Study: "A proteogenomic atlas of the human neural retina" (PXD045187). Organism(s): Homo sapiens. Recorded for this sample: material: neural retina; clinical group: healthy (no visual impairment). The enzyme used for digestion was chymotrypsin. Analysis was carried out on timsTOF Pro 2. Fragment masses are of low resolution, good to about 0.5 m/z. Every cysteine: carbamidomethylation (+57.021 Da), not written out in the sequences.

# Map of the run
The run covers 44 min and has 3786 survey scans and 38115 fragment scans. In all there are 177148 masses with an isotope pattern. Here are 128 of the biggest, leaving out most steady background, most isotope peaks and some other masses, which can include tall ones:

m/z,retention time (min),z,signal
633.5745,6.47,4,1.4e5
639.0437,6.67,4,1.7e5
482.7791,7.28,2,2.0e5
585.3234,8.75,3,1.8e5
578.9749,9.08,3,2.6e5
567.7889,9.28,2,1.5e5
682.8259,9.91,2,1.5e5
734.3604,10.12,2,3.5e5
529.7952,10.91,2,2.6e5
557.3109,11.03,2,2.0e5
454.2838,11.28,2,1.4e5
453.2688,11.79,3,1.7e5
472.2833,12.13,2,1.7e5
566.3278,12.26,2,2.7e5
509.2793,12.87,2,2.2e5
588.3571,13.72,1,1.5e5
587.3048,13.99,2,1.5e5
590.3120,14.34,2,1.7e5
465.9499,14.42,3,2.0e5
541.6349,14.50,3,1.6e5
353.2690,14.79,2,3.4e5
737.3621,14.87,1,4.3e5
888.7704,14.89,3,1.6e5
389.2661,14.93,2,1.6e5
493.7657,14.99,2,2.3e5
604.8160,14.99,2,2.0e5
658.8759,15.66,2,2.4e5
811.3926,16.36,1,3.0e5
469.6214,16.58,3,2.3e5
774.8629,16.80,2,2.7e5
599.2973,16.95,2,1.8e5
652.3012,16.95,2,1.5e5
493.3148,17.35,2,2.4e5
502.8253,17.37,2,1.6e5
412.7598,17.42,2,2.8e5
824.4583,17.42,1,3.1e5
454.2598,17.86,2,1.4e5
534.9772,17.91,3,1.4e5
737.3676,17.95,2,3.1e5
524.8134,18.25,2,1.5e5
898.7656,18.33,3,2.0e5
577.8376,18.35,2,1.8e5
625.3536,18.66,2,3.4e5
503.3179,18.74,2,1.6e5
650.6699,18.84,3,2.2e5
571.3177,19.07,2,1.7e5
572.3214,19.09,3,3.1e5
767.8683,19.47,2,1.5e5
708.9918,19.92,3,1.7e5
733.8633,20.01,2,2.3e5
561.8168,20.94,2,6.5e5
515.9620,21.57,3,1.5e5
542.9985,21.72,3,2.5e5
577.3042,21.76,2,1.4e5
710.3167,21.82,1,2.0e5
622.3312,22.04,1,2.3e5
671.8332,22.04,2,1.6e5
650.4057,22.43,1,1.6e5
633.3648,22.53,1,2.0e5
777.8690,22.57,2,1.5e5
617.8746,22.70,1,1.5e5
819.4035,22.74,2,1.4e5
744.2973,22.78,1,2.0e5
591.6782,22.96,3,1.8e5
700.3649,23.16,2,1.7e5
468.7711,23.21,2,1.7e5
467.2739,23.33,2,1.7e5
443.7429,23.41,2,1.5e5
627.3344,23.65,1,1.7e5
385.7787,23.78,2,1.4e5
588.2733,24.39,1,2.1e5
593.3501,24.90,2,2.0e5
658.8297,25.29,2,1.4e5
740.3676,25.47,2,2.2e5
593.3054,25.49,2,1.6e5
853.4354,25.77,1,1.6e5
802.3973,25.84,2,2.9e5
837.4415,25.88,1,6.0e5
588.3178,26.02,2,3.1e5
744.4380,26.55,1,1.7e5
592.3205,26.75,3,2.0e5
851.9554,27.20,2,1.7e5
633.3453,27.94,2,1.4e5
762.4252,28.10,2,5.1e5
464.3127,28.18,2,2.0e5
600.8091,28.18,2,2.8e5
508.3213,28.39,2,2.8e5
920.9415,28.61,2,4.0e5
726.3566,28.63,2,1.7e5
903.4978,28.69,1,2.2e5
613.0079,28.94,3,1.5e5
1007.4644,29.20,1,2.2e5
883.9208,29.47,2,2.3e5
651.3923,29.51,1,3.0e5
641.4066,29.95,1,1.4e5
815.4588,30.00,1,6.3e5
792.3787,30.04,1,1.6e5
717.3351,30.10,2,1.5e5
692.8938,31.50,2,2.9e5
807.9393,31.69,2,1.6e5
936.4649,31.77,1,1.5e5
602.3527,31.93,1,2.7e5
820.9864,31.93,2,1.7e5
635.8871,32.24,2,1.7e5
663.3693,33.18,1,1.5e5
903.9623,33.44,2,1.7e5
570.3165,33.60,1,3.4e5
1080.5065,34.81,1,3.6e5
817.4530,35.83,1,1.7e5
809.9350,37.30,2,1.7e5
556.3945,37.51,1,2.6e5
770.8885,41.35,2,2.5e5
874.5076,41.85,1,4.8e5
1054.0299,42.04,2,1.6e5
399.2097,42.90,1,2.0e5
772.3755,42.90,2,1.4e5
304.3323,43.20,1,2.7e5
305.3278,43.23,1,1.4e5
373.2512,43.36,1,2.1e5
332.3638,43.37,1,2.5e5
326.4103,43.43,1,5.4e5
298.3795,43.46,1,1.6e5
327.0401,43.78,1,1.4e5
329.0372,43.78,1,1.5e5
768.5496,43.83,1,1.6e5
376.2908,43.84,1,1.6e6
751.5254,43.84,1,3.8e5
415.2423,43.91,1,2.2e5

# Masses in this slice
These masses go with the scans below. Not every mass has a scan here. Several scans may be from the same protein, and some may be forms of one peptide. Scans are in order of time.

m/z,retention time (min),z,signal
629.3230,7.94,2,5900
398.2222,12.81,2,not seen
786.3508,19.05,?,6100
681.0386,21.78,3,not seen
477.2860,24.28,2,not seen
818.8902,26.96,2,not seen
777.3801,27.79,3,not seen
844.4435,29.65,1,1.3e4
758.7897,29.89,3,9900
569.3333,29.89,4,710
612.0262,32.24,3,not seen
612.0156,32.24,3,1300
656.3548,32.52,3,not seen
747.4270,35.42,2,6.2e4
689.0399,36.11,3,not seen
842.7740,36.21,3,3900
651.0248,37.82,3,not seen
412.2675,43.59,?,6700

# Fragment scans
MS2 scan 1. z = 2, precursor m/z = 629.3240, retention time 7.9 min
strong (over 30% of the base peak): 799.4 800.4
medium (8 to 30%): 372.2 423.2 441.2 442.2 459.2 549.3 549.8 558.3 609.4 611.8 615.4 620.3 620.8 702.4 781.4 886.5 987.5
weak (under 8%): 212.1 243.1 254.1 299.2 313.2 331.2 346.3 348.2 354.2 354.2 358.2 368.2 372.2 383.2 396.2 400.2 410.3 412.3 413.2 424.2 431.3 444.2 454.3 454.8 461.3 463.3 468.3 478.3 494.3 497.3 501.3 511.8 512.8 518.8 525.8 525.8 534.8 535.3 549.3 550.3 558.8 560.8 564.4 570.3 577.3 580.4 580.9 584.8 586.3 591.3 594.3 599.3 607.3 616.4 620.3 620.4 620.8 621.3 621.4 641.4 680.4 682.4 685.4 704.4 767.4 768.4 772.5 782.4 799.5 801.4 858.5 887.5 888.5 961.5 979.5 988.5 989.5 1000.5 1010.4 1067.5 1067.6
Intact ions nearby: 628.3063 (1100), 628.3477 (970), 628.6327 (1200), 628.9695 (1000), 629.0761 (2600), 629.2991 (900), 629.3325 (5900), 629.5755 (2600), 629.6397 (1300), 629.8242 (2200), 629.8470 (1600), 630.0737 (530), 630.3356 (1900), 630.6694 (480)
Proposed sequence: AAQTSPSPKAGAAT
Conf.: 99%
Next best: none close
From: ATP synthase F(1) complex subunit beta, mitochondrial (ATP5F1B, P06576)
Labelled peaks:
a3: 243.1
b3-NH3: 254.1
b4-H2O: 354.2
b4: 372.2
a5: 431.3
b5-H2O: 441.2
b5: 459.2
y6-NH3: 501.3
y12-H2O^2: 549.3
y12^2: 558.3
y7: 615.4
y7+i: 616.4
parent-H2O^2: 620.3
y8-NH3: 685.4
y8: 702.4
y9-H2O: 781.4
y9: 799.4
y10: 886.5
y10+i: 887.5
b11-NH3: 979.5
y11: 987.5
y11+i: 988.5
b12: 1067.5

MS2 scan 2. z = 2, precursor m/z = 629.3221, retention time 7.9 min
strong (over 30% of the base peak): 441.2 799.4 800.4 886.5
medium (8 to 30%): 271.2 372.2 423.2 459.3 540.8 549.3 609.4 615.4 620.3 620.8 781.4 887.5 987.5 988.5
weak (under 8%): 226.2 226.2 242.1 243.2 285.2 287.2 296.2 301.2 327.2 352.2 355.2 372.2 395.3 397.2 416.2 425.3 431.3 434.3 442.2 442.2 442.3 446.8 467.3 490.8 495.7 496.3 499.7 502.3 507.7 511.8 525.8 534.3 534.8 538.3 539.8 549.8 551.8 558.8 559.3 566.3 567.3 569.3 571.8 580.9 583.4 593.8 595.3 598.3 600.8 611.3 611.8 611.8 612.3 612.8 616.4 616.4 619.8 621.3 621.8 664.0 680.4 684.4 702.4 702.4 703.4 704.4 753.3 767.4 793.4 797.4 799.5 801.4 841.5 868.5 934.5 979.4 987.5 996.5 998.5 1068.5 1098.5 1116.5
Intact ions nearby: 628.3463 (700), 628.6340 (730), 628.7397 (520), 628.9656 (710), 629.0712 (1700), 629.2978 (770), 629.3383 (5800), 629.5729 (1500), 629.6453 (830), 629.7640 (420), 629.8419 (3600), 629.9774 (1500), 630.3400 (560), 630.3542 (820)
Same precursor as scan 1 and at about the same time. The peaks in common include scan 1's b4, b5, y7, y8, y9, y10 and y11.
Proposed sequence: AAQTSPSPKAGAAT
Conf.: 99%
Next best: none close
From: ATP synthase F(1) complex subunit beta, mitochondrial (ATP5F1B, P06576)
Labelled peaks:
a3: 243.2
b3: 271.2
y4-H2O: 301.2
b4-NH3: 355.2
b4: 372.2
a5: 431.3
b5-H2O: 441.2
b5: 459.3
b6-H2O: 538.3
y12-H2O^2: 549.3
y7-NH3: 598.3
y7: 615.4
y7+i: 616.4
parent-H2O^2: 620.3
y8-H2O: 684.4
y8: 702.4
y9-H2O: 781.4
y9: 799.4
y10: 886.5
y10+i: 887.5
y11: 987.5
b11: 996.5
y12-NH3: 1098.5

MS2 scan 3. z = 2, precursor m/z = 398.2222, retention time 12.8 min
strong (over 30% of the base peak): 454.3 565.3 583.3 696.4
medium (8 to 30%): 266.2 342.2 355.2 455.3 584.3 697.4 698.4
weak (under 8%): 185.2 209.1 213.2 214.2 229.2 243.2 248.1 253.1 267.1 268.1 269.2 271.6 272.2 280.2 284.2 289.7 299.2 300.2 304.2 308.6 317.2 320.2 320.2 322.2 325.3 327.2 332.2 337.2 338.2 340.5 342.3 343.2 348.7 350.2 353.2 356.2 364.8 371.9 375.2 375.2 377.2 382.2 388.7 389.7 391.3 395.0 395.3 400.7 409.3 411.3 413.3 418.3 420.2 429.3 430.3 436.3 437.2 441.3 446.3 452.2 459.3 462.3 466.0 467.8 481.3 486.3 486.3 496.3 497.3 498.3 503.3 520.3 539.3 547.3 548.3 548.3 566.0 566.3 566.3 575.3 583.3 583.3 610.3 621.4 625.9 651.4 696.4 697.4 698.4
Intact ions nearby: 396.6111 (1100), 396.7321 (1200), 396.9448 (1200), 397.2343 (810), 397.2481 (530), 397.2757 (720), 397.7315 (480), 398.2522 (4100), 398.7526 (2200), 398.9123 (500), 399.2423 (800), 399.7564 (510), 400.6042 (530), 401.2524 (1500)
Proposed sequence: VLEVAQH
Conf.: 99%
Next best: none close
From: ATP synthase F(1) complex subunit beta, mitochondrial (ATP5F1B, P06576)
Labelled peaks:
b2: 213.2
y2-H2O: 266.2
y2: 284.2
y3-H2O: 337.2
y3-NH3: 338.2
b3: 342.2
y3: 355.2
y3+i: 356.2
y4-NH3: 437.2
b4: 441.3
y4: 454.3
y4+i: 455.3
y5: 583.3
y6: 696.4

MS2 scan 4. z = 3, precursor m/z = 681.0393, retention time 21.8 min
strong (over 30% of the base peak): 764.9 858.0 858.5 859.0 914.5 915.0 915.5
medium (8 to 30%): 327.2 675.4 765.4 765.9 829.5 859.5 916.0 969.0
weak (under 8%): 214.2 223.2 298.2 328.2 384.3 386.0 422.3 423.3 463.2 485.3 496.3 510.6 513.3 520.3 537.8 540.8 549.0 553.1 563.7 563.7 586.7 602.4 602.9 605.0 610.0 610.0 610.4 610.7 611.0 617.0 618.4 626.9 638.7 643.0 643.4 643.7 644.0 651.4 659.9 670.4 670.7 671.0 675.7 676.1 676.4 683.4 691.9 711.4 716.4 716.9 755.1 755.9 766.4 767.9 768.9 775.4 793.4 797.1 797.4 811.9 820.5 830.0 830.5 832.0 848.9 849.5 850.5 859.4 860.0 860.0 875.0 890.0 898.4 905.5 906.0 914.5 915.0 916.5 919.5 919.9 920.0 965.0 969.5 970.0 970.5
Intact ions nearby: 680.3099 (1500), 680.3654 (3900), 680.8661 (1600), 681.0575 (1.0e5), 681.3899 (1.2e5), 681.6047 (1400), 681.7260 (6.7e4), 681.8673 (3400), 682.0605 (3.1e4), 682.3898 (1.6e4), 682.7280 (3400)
Proposed sequence: NVIGEPIDERGPIKTKQF
Conf.: 99%
Next best: none close
From: ATP synthase F(1) complex subunit beta, mitochondrial (ATP5F1B, P06576)
Labelled peaks:
b2: 214.2
b3: 327.2
b4: 384.3
a5: 485.3
b5: 513.3
y10^2: 602.4
b6: 610.4
parent-H2O^3: 675.4
y13^2: 764.9
y14^2: 829.5
y15^2: 858.0
y16^2: 914.5

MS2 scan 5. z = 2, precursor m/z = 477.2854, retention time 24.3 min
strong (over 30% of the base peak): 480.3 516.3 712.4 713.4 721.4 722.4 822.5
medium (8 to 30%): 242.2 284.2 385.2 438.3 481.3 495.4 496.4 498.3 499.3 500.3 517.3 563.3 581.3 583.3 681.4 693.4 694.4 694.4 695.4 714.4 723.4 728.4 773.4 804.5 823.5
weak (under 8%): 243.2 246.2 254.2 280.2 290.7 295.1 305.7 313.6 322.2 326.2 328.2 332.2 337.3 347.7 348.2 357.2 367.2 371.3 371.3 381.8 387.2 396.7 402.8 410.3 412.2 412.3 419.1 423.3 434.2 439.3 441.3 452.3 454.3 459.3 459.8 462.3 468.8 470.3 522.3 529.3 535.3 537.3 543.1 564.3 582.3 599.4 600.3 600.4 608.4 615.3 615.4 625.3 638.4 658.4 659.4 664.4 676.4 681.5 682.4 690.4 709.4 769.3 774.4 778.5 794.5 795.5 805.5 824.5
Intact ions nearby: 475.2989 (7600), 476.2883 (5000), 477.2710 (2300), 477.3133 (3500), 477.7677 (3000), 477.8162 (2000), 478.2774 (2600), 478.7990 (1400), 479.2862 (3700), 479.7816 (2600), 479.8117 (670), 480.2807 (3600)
Proposed sequence: KIPVGPETL
Conf.: 99%
Next best: none close
From: ATP synthase F(1) complex subunit beta, mitochondrial (ATP5F1B, P06576)
Labelled peaks:
b2: 242.2
b3-NH3: 322.2
b4: 438.3
y4-H2O: 441.3
y4: 459.3
b5: 495.4
b5+i: 496.4
y5-H2O: 498.3
y5-H2O+i: 499.3
y5: 516.3
y5+i: 517.3
y6: 615.4
a7: 693.4
y7-H2O: 694.4
y7-H2O+i: 695.4
y7: 712.4
y7+i: 713.4
b7: 721.4
b7+i: 722.4
b8-H2O: 804.5
b8: 822.5
b8+i: 823.5

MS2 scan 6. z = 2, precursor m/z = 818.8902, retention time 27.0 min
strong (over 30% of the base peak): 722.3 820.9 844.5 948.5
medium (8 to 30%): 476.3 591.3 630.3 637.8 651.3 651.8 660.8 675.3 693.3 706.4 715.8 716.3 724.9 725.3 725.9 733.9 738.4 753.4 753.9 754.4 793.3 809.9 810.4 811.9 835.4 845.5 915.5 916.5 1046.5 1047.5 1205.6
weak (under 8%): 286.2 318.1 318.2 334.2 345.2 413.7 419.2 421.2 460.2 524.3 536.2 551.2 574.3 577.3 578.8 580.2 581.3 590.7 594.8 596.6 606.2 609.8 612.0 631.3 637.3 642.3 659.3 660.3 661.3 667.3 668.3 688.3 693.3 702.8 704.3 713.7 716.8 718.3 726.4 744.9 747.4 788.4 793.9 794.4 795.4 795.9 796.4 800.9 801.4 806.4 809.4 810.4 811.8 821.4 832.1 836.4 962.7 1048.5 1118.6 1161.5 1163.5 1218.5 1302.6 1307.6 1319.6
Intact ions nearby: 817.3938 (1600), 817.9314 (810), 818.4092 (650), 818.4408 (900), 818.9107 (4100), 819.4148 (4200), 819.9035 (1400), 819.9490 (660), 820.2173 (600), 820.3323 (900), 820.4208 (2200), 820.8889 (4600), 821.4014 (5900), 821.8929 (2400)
Proposed sequence: GESTVRTIAMDGTEGL
Conf.: 99%
Next best: none close
From: ATP synthase F(1) complex subunit beta, mitochondrial (ATP5F1B, P06576)
Labelled peaks:
y3: 318.1
y4: 419.2
y5: 476.3
y6: 591.3
b6: 630.3
b6+i: 631.3
y7-H2O: 704.3
y7: 722.3
b14^2: 724.9
b15^2: 753.4
y8: 793.3
parent-H2O^2: 809.9
b8: 844.5
b8+i: 845.5
b9: 915.5
b9+i: 916.5
b10: 1046.5
b10+i: 1047.5
b11: 1161.5
y11: 1163.5
b12: 1218.5
b13-NH3: 1302.6
b13: 1319.6

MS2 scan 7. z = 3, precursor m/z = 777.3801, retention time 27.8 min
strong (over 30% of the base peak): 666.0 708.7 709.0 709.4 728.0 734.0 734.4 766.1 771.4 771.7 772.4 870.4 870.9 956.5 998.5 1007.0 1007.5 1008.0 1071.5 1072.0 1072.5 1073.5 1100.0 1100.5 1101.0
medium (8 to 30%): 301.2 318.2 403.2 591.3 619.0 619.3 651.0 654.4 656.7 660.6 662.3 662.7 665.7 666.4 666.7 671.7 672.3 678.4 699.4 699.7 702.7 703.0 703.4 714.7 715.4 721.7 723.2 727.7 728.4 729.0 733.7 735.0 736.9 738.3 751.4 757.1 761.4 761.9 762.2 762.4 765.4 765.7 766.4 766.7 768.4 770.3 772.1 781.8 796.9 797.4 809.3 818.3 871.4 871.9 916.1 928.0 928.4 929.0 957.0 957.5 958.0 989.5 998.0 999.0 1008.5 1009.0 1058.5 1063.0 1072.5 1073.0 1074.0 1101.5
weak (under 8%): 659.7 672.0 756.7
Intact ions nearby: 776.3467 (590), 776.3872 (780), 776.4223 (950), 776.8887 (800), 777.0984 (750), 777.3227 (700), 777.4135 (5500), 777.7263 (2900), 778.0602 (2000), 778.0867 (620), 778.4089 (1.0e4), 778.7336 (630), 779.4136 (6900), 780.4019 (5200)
Against scan 6, this peptide measures about 693.35 Da heavier. Recurring here: scan 6's y3 and y6. Shifted by that mass, divided by the ion's charge: scan 6's b14^2 to 1072.0 (b20^2 here), b15^2 to 1100.5 (b21^2 here).
Proposed sequence: EVAQHLGESTVRTIAM(ox)DGTEGL
Conf.: 99%
Next best: none close
From: ATP synthase F(1) complex subunit beta, mitochondrial (ATP5F1B, P06576)
Labelled peaks:
y3: 318.2
y6: 591.3
b12^2: 654.4
b6: 678.4
y14^2: 734.0
y7: 738.3
b14^2: 761.4
parent-H2O^3: 771.4
b15^2: 796.9
y8: 809.3
b16^2: 870.4
b17^2: 928.0
b18^2: 956.5
b19^2: 1007.0
b20^2: 1072.0
b21^2: 1100.5
y21^2: 1101.0

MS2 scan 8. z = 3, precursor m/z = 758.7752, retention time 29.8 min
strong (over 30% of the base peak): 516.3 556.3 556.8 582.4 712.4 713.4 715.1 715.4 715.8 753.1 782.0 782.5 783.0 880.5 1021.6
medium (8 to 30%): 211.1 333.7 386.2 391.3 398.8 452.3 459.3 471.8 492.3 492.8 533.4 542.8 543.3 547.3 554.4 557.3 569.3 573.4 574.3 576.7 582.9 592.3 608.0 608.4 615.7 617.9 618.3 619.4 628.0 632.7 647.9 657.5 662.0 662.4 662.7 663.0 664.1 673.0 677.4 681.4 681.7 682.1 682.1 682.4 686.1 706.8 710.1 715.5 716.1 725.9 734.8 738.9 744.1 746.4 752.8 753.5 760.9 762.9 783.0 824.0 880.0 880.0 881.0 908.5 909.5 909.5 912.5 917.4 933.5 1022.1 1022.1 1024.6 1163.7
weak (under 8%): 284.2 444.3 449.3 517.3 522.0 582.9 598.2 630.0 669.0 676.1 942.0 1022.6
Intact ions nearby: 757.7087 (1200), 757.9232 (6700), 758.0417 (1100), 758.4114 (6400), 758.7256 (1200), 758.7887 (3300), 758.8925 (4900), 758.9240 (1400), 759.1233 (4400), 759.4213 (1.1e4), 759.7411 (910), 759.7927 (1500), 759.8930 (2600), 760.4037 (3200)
Compared with scan 5, this peptide measures about 1320.75 Da heavier. Shared peaks include that scan's y4, y5 and y7.
Proposed sequence: VRGQKVLDSGAPIKIPVGPETL
Conf.: 99%
Next best: none close
From: ATP synthase F(1) complex subunit beta, mitochondrial (ATP5F1B, P06576)
Labelled peaks:
b7^2: 391.3
y4: 459.3
b9^2: 492.3
y5: 516.3
y5+i: 517.3
b11^2: 556.3
b5: 569.3
y11^2: 582.4
y12^2: 617.9
y7: 712.4
b21^3: 715.4
parent-H2O^3: 753.1
b15^2: 782.0
b17^2: 880.0
b18^2 or y18-H2O^2: 908.5
b20^2: 1021.6
y11: 1163.7

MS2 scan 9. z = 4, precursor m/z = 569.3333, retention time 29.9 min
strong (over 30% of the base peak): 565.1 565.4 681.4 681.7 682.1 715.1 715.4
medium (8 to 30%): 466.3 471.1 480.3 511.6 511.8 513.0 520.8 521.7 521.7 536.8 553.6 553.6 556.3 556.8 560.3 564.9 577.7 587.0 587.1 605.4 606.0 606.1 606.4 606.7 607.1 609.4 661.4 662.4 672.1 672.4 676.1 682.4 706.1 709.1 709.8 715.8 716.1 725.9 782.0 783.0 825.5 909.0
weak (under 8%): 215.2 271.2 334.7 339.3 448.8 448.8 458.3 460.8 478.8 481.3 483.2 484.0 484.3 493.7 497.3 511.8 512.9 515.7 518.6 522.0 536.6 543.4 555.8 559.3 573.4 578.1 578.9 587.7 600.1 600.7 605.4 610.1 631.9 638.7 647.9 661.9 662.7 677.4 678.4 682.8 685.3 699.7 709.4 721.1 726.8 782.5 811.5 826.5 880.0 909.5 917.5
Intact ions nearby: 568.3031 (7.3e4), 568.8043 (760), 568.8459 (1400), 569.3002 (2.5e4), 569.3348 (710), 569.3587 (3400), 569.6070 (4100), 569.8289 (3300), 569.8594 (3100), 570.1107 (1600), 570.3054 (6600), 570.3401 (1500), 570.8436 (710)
The same neutral mass as scan 8, in a different charge state and at about the same time. The peaks in common include scan 8's b11^2, b15^2 and b21^3.
Proposed sequence: VRGQKVLDSGAPIKIPVGPETL
Conf.: 99%
Next best: none close
From: ATP synthase F(1) complex subunit beta, mitochondrial (ATP5F1B, P06576)
Labelled peaks:
y2-H2O: 215.2
b10^2: 520.8
b11^2: 556.3
parent-H2O^4: 565.1
b13^2: 661.4
b20^3: 681.7
b21^3: 715.4
b15^2: 782.0
y8: 825.5

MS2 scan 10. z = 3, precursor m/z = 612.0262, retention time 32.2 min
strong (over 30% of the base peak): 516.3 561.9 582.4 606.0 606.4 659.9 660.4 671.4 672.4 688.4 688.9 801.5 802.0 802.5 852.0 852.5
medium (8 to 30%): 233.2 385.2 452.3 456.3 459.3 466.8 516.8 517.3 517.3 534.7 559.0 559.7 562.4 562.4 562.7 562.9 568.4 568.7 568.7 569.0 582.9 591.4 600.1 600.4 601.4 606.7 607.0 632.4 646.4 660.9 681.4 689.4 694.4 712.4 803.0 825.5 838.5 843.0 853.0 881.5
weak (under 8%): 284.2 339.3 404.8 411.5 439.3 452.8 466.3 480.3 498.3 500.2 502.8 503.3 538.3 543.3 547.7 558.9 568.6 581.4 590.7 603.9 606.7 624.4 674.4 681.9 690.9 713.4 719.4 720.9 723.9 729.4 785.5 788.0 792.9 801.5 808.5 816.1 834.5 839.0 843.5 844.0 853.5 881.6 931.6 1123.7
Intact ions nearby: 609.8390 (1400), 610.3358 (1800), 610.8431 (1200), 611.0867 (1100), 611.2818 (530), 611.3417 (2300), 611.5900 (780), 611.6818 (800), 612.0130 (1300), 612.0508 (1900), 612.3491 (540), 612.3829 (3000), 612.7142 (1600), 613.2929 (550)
Relative to scan 8, the neutral mass is about 440.25 Da lighter. The peaks in common include scan 8's y4, y5, y7 and y11^2. Moved by the same mass, divided by the ion's charge: scan 8's b15^2 to 561.9 (b11^2 here), b17^2 to 659.9 (b13^2 here), b20^2 to 801.5 (b16^2 here), b21^3 to 568.7 (b17^3 here).
Proposed sequence: KVLDSGAPIKIPVGPETL
Conf.: 99%
Next best: none close
From: ATP synthase F(1) complex subunit beta, mitochondrial (ATP5F1B, P06576)
Labelled peaks:
y2: 233.2
b4-NH3: 439.3
b4: 456.3
y4: 459.3
y5-H2O: 498.3
y5: 516.3
b5: 543.3
b11^2: 561.9
b17^3: 568.7
y11^2: 582.4
b6: 600.4
b6+i: 601.4
parent-H2O^3: 606.4
y13^2: 646.4
b13^2: 659.9
b7: 671.4
b7+i: 672.4
b14^2: 688.4
y7-H2O: 694.4
y7: 712.4
y7+i: 713.4
b16^2: 801.5
y8: 825.5
b17-H2O^2: 843.0
b17^2: 852.0
b9: 881.5

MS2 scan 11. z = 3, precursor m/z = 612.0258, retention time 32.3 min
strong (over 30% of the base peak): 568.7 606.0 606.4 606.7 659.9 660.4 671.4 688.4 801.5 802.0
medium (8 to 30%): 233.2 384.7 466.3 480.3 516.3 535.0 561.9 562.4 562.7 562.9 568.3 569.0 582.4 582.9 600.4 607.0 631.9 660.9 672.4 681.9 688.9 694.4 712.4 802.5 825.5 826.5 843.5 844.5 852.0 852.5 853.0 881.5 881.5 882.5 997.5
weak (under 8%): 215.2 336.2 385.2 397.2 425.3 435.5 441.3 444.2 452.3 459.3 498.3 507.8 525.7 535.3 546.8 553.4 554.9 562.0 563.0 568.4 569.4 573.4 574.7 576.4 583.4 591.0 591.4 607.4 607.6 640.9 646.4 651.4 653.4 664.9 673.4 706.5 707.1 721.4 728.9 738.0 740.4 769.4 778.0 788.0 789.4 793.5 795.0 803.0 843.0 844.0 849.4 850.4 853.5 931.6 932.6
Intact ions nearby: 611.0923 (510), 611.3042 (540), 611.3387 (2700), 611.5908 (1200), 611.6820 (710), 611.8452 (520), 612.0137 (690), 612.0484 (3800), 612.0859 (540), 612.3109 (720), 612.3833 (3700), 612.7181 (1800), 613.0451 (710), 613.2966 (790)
The same precursor as scan 10 and at about the same time. Shared peaks include scan 10's b17^2, b17^3, y2, y4, y5, y7, y8 and y13^2.
Proposed sequence: KVLDSGAPIKIPVGPETL
Conf.: 99%
Next best: none close
From: ATP synthase F(1) complex subunit beta, mitochondrial (ATP5F1B, P06576)
Labelled peaks:
y2-H2O: 215.2
y2: 233.2
b8^2: 384.7
y4: 459.3
y5-H2O: 498.3
y5: 516.3
b16^3: 535.0
b11^2: 561.9
b17^3: 568.7
y11^2 or b6-H2O: 582.4
b6: 600.4
parent-H2O^3: 606.0
y13^2: 646.4
b7-H2O: 653.4
b13^2: 659.9
b7: 671.4
b7+i: 672.4
b14^2: 688.4
y7-H2O: 694.4
y7: 712.4
b16^2: 801.5
y8: 825.5
y8+i: 826.5
b17^2: 852.0
b9: 881.5

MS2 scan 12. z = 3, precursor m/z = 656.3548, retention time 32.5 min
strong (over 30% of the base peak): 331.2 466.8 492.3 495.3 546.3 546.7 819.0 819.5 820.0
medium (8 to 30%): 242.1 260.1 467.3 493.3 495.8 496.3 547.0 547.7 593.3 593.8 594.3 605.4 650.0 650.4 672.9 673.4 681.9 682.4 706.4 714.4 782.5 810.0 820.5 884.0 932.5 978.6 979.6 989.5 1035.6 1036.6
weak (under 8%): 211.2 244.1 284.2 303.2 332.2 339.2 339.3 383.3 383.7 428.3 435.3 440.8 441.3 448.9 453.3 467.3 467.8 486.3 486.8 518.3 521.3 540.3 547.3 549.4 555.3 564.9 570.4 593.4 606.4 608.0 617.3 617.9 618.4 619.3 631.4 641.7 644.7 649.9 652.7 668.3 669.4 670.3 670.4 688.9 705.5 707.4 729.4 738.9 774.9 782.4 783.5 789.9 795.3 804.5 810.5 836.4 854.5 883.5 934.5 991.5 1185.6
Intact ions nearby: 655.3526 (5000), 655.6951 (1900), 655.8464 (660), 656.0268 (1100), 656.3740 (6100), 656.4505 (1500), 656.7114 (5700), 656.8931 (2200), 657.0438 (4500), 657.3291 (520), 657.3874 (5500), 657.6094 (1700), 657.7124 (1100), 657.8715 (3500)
Proposed sequence: DSGAPIKIPVGPETLGRIM(ox)
Conf.: 99%
Next best: none close
From: ATP synthase F(1) complex subunit beta, mitochondrial (ATP5F1B, P06576)
Labelled peaks:
b3-H2O: 242.1
b3: 260.1
b4: 331.2
b5: 428.3
y3: 435.3
y8^2: 466.8
y4: 492.3
y4+i: 493.3
y9^2: 495.3
b11^2: 518.3
y15^3: 546.3
y11^2: 593.3
y5: 605.4
y5+i: 606.4
b13^2: 631.4
y12^2: 650.0
b7: 669.4
b14-H2O^2: 672.9
b14^2: 681.9
y6: 706.4
y6+i: 707.4
b8: 782.5
b8+i: 783.5
y15-H2O^2: 810.0
y15^2: 819.0
y16^2: 854.5
y8: 932.5
b10: 978.6
b10+i: 979.6
y9: 989.5
b11: 1035.6
b11+i: 1036.6
y11: 1185.6

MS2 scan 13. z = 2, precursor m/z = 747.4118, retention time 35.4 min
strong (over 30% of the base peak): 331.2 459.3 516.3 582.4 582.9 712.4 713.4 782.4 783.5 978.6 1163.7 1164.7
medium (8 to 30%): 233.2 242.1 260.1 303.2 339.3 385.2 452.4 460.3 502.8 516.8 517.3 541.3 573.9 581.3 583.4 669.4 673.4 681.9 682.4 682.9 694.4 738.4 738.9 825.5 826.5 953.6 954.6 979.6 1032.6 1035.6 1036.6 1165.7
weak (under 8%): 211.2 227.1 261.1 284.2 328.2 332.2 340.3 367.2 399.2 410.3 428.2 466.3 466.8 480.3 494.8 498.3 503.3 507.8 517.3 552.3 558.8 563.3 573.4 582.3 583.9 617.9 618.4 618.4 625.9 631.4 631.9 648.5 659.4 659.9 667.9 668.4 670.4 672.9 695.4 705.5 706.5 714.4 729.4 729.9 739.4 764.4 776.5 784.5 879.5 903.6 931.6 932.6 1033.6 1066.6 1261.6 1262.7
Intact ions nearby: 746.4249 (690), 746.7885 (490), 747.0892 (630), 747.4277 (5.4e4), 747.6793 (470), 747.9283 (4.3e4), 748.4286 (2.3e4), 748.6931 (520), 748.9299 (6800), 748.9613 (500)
Compared with scan 11, the neutral mass is about 340.25 Da lighter. Recurring here: that scan's y2, y4, y5, y7 and y8. Shifted by that mass, divided by the ion's charge: that scan's b6 to 260.1 (b3 here), b7 to 331.2 (b4 here), b9 to 541.3 (b6 here), b17^2 to 681.9 (b14^2 here).
Proposed sequence: DSGAPIKIPVGPETL
Conf.: 99%
Next best: none close
From: ATP synthase F(1) complex subunit beta, mitochondrial (ATP5F1B, P06576)
Labelled peaks:
y2: 233.2
b3-H2O: 242.1
b3: 260.1
a4: 303.2
b4: 331.2
b5-H2O: 410.3
b5: 428.2
y4: 459.3
y4+i: 460.3
y5-H2O: 498.3
y5: 516.3
b6: 541.3
y11^2: 582.4
y12^2: 617.9
b7: 669.4
b7+i: 670.4
b14^2: 681.9
y7-H2O: 694.4
y7-H2O+i: 695.4
y7: 712.4
y7+i: 713.4
parent-H2O^2: 738.4
b8-H2O: 764.4
b8: 782.4
b8+i: 783.5
y8: 825.5
y8+i: 826.5
b9: 879.5
y9: 953.6
y9+i: 954.6
b10: 978.6
b10+i: 979.6
b11: 1035.6
b11+i: 1036.6
y10: 1066.6
y11: 1163.7
y11+i: 1164.7
b13: 1261.6
b13+i: 1262.7

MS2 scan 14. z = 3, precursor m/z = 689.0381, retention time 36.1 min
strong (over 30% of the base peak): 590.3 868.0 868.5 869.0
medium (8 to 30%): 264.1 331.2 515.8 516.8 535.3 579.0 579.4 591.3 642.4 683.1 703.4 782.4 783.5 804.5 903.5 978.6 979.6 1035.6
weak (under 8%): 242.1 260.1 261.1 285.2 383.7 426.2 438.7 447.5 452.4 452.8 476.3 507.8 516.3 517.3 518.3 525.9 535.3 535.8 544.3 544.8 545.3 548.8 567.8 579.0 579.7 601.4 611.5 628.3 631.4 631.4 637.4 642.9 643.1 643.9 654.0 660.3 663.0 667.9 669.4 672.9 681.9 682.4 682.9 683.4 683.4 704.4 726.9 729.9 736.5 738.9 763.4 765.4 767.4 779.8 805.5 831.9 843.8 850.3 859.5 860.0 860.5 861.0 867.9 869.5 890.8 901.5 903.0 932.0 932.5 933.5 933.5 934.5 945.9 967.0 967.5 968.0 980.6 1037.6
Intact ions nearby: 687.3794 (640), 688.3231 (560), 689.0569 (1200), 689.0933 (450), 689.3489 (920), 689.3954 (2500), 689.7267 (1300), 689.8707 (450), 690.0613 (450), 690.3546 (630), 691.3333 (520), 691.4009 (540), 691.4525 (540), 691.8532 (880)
Against scan 13, this peptide measures about 571.28 Da heavier. Recurring here: scan 13's b3, b4, b7, b8, b10 and b11. Shifted by that mass, divided by the ion's charge: scan 13's y2 to 804.5 (y7 here), y11^2 to 868.0 (y16^2 here), y12^2 to 903.5 (y17^2 here).
Proposed sequence: DSGAPIKIPVGPETLGRIMN
Conf.: 99%
Next best: none close
From: ATP synthase F(1) complex subunit beta, mitochondrial (ATP5F1B, P06576)
Labelled peaks:
b3-H2O: 242.1
b3: 260.1
y2: 264.1
b4: 331.2
y9^2: 515.8
y10-H2O^2: 535.3
y16^3: 579.0
y5: 590.3
y5+i: 591.3
y12^2: 642.4
b7: 669.4
parent-H2O^3: 683.1
y6: 703.4
y6+i: 704.4
b8-NH3: 765.4
b8: 782.4
y7: 804.5
y7+i: 805.5
y16^2: 868.0
y17^2: 903.5
b10: 978.6
b10+i: 979.6
b11: 1035.6

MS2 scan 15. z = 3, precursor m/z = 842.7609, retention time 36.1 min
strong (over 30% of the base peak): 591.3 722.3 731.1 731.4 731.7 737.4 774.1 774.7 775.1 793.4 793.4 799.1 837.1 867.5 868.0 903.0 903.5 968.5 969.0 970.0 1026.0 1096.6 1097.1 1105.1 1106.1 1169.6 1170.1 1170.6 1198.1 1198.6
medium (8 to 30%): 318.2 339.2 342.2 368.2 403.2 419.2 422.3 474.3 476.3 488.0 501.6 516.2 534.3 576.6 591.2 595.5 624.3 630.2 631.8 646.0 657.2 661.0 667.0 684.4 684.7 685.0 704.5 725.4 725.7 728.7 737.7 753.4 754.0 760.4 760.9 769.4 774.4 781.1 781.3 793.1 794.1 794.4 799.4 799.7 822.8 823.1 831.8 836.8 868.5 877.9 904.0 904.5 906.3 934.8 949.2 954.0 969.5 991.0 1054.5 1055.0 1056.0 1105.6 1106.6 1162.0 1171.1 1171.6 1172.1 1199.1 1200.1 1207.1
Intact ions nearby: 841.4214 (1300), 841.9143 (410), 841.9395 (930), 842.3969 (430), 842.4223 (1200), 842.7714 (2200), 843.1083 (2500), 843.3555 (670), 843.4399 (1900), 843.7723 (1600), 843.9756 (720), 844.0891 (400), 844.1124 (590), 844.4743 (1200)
Against scan 6, this peptide measures about 889.50 Da heavier. Recurring here: that scan's y3, y4, y5, y6, y7 and y8. Shifted by that mass, divided by the ion's charge: that scan's b14^2 to 1169.6 (b22^2 here), b15^2 to 1198.6 (b23^2 here).
Proposed sequence: VLEVAQHLGESTVRTIAMDGTEGL
Conf.: 99%
Next best: none close
From: ATP synthase F(1) complex subunit beta, mitochondrial (ATP5F1B, P06576)
Labelled peaks:
y3: 318.2
b3: 342.2
y4: 419.2
b9^2: 474.3
y5: 476.3
y6: 591.3
y12^2: 631.8
y7: 722.3
b21^3: 737.4
b14^2 or b7-NH3: 760.4
y8: 793.4
parent-H2O^3: 837.1
b16^2: 867.5
b17^2: 903.5
y9: 906.3
b18^2: 968.5
b19^2: 1026.0
b20^2: 1054.5
b21^2: 1105.1
b22^2: 1169.6
b23^2: 1198.6

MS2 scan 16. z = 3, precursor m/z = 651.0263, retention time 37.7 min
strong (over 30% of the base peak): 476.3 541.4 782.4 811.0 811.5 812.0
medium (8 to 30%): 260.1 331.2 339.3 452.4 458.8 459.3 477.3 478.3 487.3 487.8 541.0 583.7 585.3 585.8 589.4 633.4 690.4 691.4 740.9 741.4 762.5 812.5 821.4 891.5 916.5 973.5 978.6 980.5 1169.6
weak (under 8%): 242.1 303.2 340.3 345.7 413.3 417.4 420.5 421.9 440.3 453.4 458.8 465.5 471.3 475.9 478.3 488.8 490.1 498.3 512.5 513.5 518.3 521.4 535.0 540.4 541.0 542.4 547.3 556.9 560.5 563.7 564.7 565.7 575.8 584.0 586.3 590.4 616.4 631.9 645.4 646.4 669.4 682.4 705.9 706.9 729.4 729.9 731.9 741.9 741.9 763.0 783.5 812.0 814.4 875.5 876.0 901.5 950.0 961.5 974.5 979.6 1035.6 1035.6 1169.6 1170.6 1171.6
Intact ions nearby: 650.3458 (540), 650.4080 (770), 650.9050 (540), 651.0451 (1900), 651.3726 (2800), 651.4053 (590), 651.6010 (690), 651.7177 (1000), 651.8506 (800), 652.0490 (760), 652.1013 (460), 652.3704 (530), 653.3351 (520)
Against scan 12, this peptide measures about 15.99 Da lighter. The peaks in common include scan 12's b3, b4, b7, b8, b10, b11 and b11^2. Shifted by that mass, divided by the ion's charge: scan 12's y4 to 476.3, y5 to 589.4, y6 to 690.4, y8 to 916.5, y8^2 to 458.8.
Proposed sequence: DSGAPIKIPVGPETLGRIM
Conf.: 99%
Next best: none close
From: ATP synthase F(1) complex subunit beta, mitochondrial (ATP5F1B, P06576)
Labelled peaks:
b3-H2O: 242.1
b3: 260.1
b4: 331.2
b9^2: 440.3
y8^2: 458.8
y4: 476.3
y4+i: 477.3
y9^2: 487.3
b11^2: 518.3
y15^3: 541.0
y17^3: 583.7
y11^2: 585.3
y5: 589.4
y5+i: 590.4
b7: 669.4
y6: 690.4
y13^2: 705.9
y14^2: 762.5
b8: 782.4
b8+i: 783.5
y15^2: 811.0
b18^2: 901.5
y8: 916.5
y9: 973.5
y9+i: 974.5
b10: 978.6
b10+i: 979.6
b11: 1035.6
y11: 1169.6
y11+i: 1170.6

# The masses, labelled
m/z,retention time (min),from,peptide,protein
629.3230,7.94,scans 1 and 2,AAQTSPSPKAGAAT,ATP5F1B
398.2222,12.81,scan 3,VLEVAQH,ATP5F1B
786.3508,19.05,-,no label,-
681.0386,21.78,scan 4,NVIGEPIDERGPIKTKQF,ATP5F1B
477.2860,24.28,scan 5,KIPVGPETL,ATP5F1B
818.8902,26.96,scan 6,GESTVRTIAMDGTEGL,ATP5F1B
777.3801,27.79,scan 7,EVAQHLGESTVRTIAM(ox)DGTEGL,ATP5F1B
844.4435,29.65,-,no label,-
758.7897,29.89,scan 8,VRGQKVLDSGAPIKIPVGPETL,ATP5F1B
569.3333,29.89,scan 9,VRGQKVLDSGAPIKIPVGPETL,ATP5F1B
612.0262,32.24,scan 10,KVLDSGAPIKIPVGPETL,ATP5F1B
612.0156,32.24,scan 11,KVLDSGAPIKIPVGPETL,ATP5F1B
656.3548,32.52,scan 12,DSGAPIKIPVGPETLGRIM(ox),ATP5F1B
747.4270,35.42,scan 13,DSGAPIKIPVGPETL,ATP5F1B
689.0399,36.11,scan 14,DSGAPIKIPVGPETLGRIMN,ATP5F1B
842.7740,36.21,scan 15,VLEVAQHLGESTVRTIAMDGTEGL,ATP5F1B
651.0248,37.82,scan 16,DSGAPIKIPVGPETLGRIM,ATP5F1B
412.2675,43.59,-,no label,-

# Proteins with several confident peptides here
- Scans 1, 2, 3, 4, 5, 6, 7, 8, 9, 10, 11, 12, 13, 14, 15 and 16: 12 peptides of ATP synthase F(1) complex subunit beta, mitochondrial (ATP5F1B, P06576). These scans cover residues 47-60 and 96-163 of its 529 residues.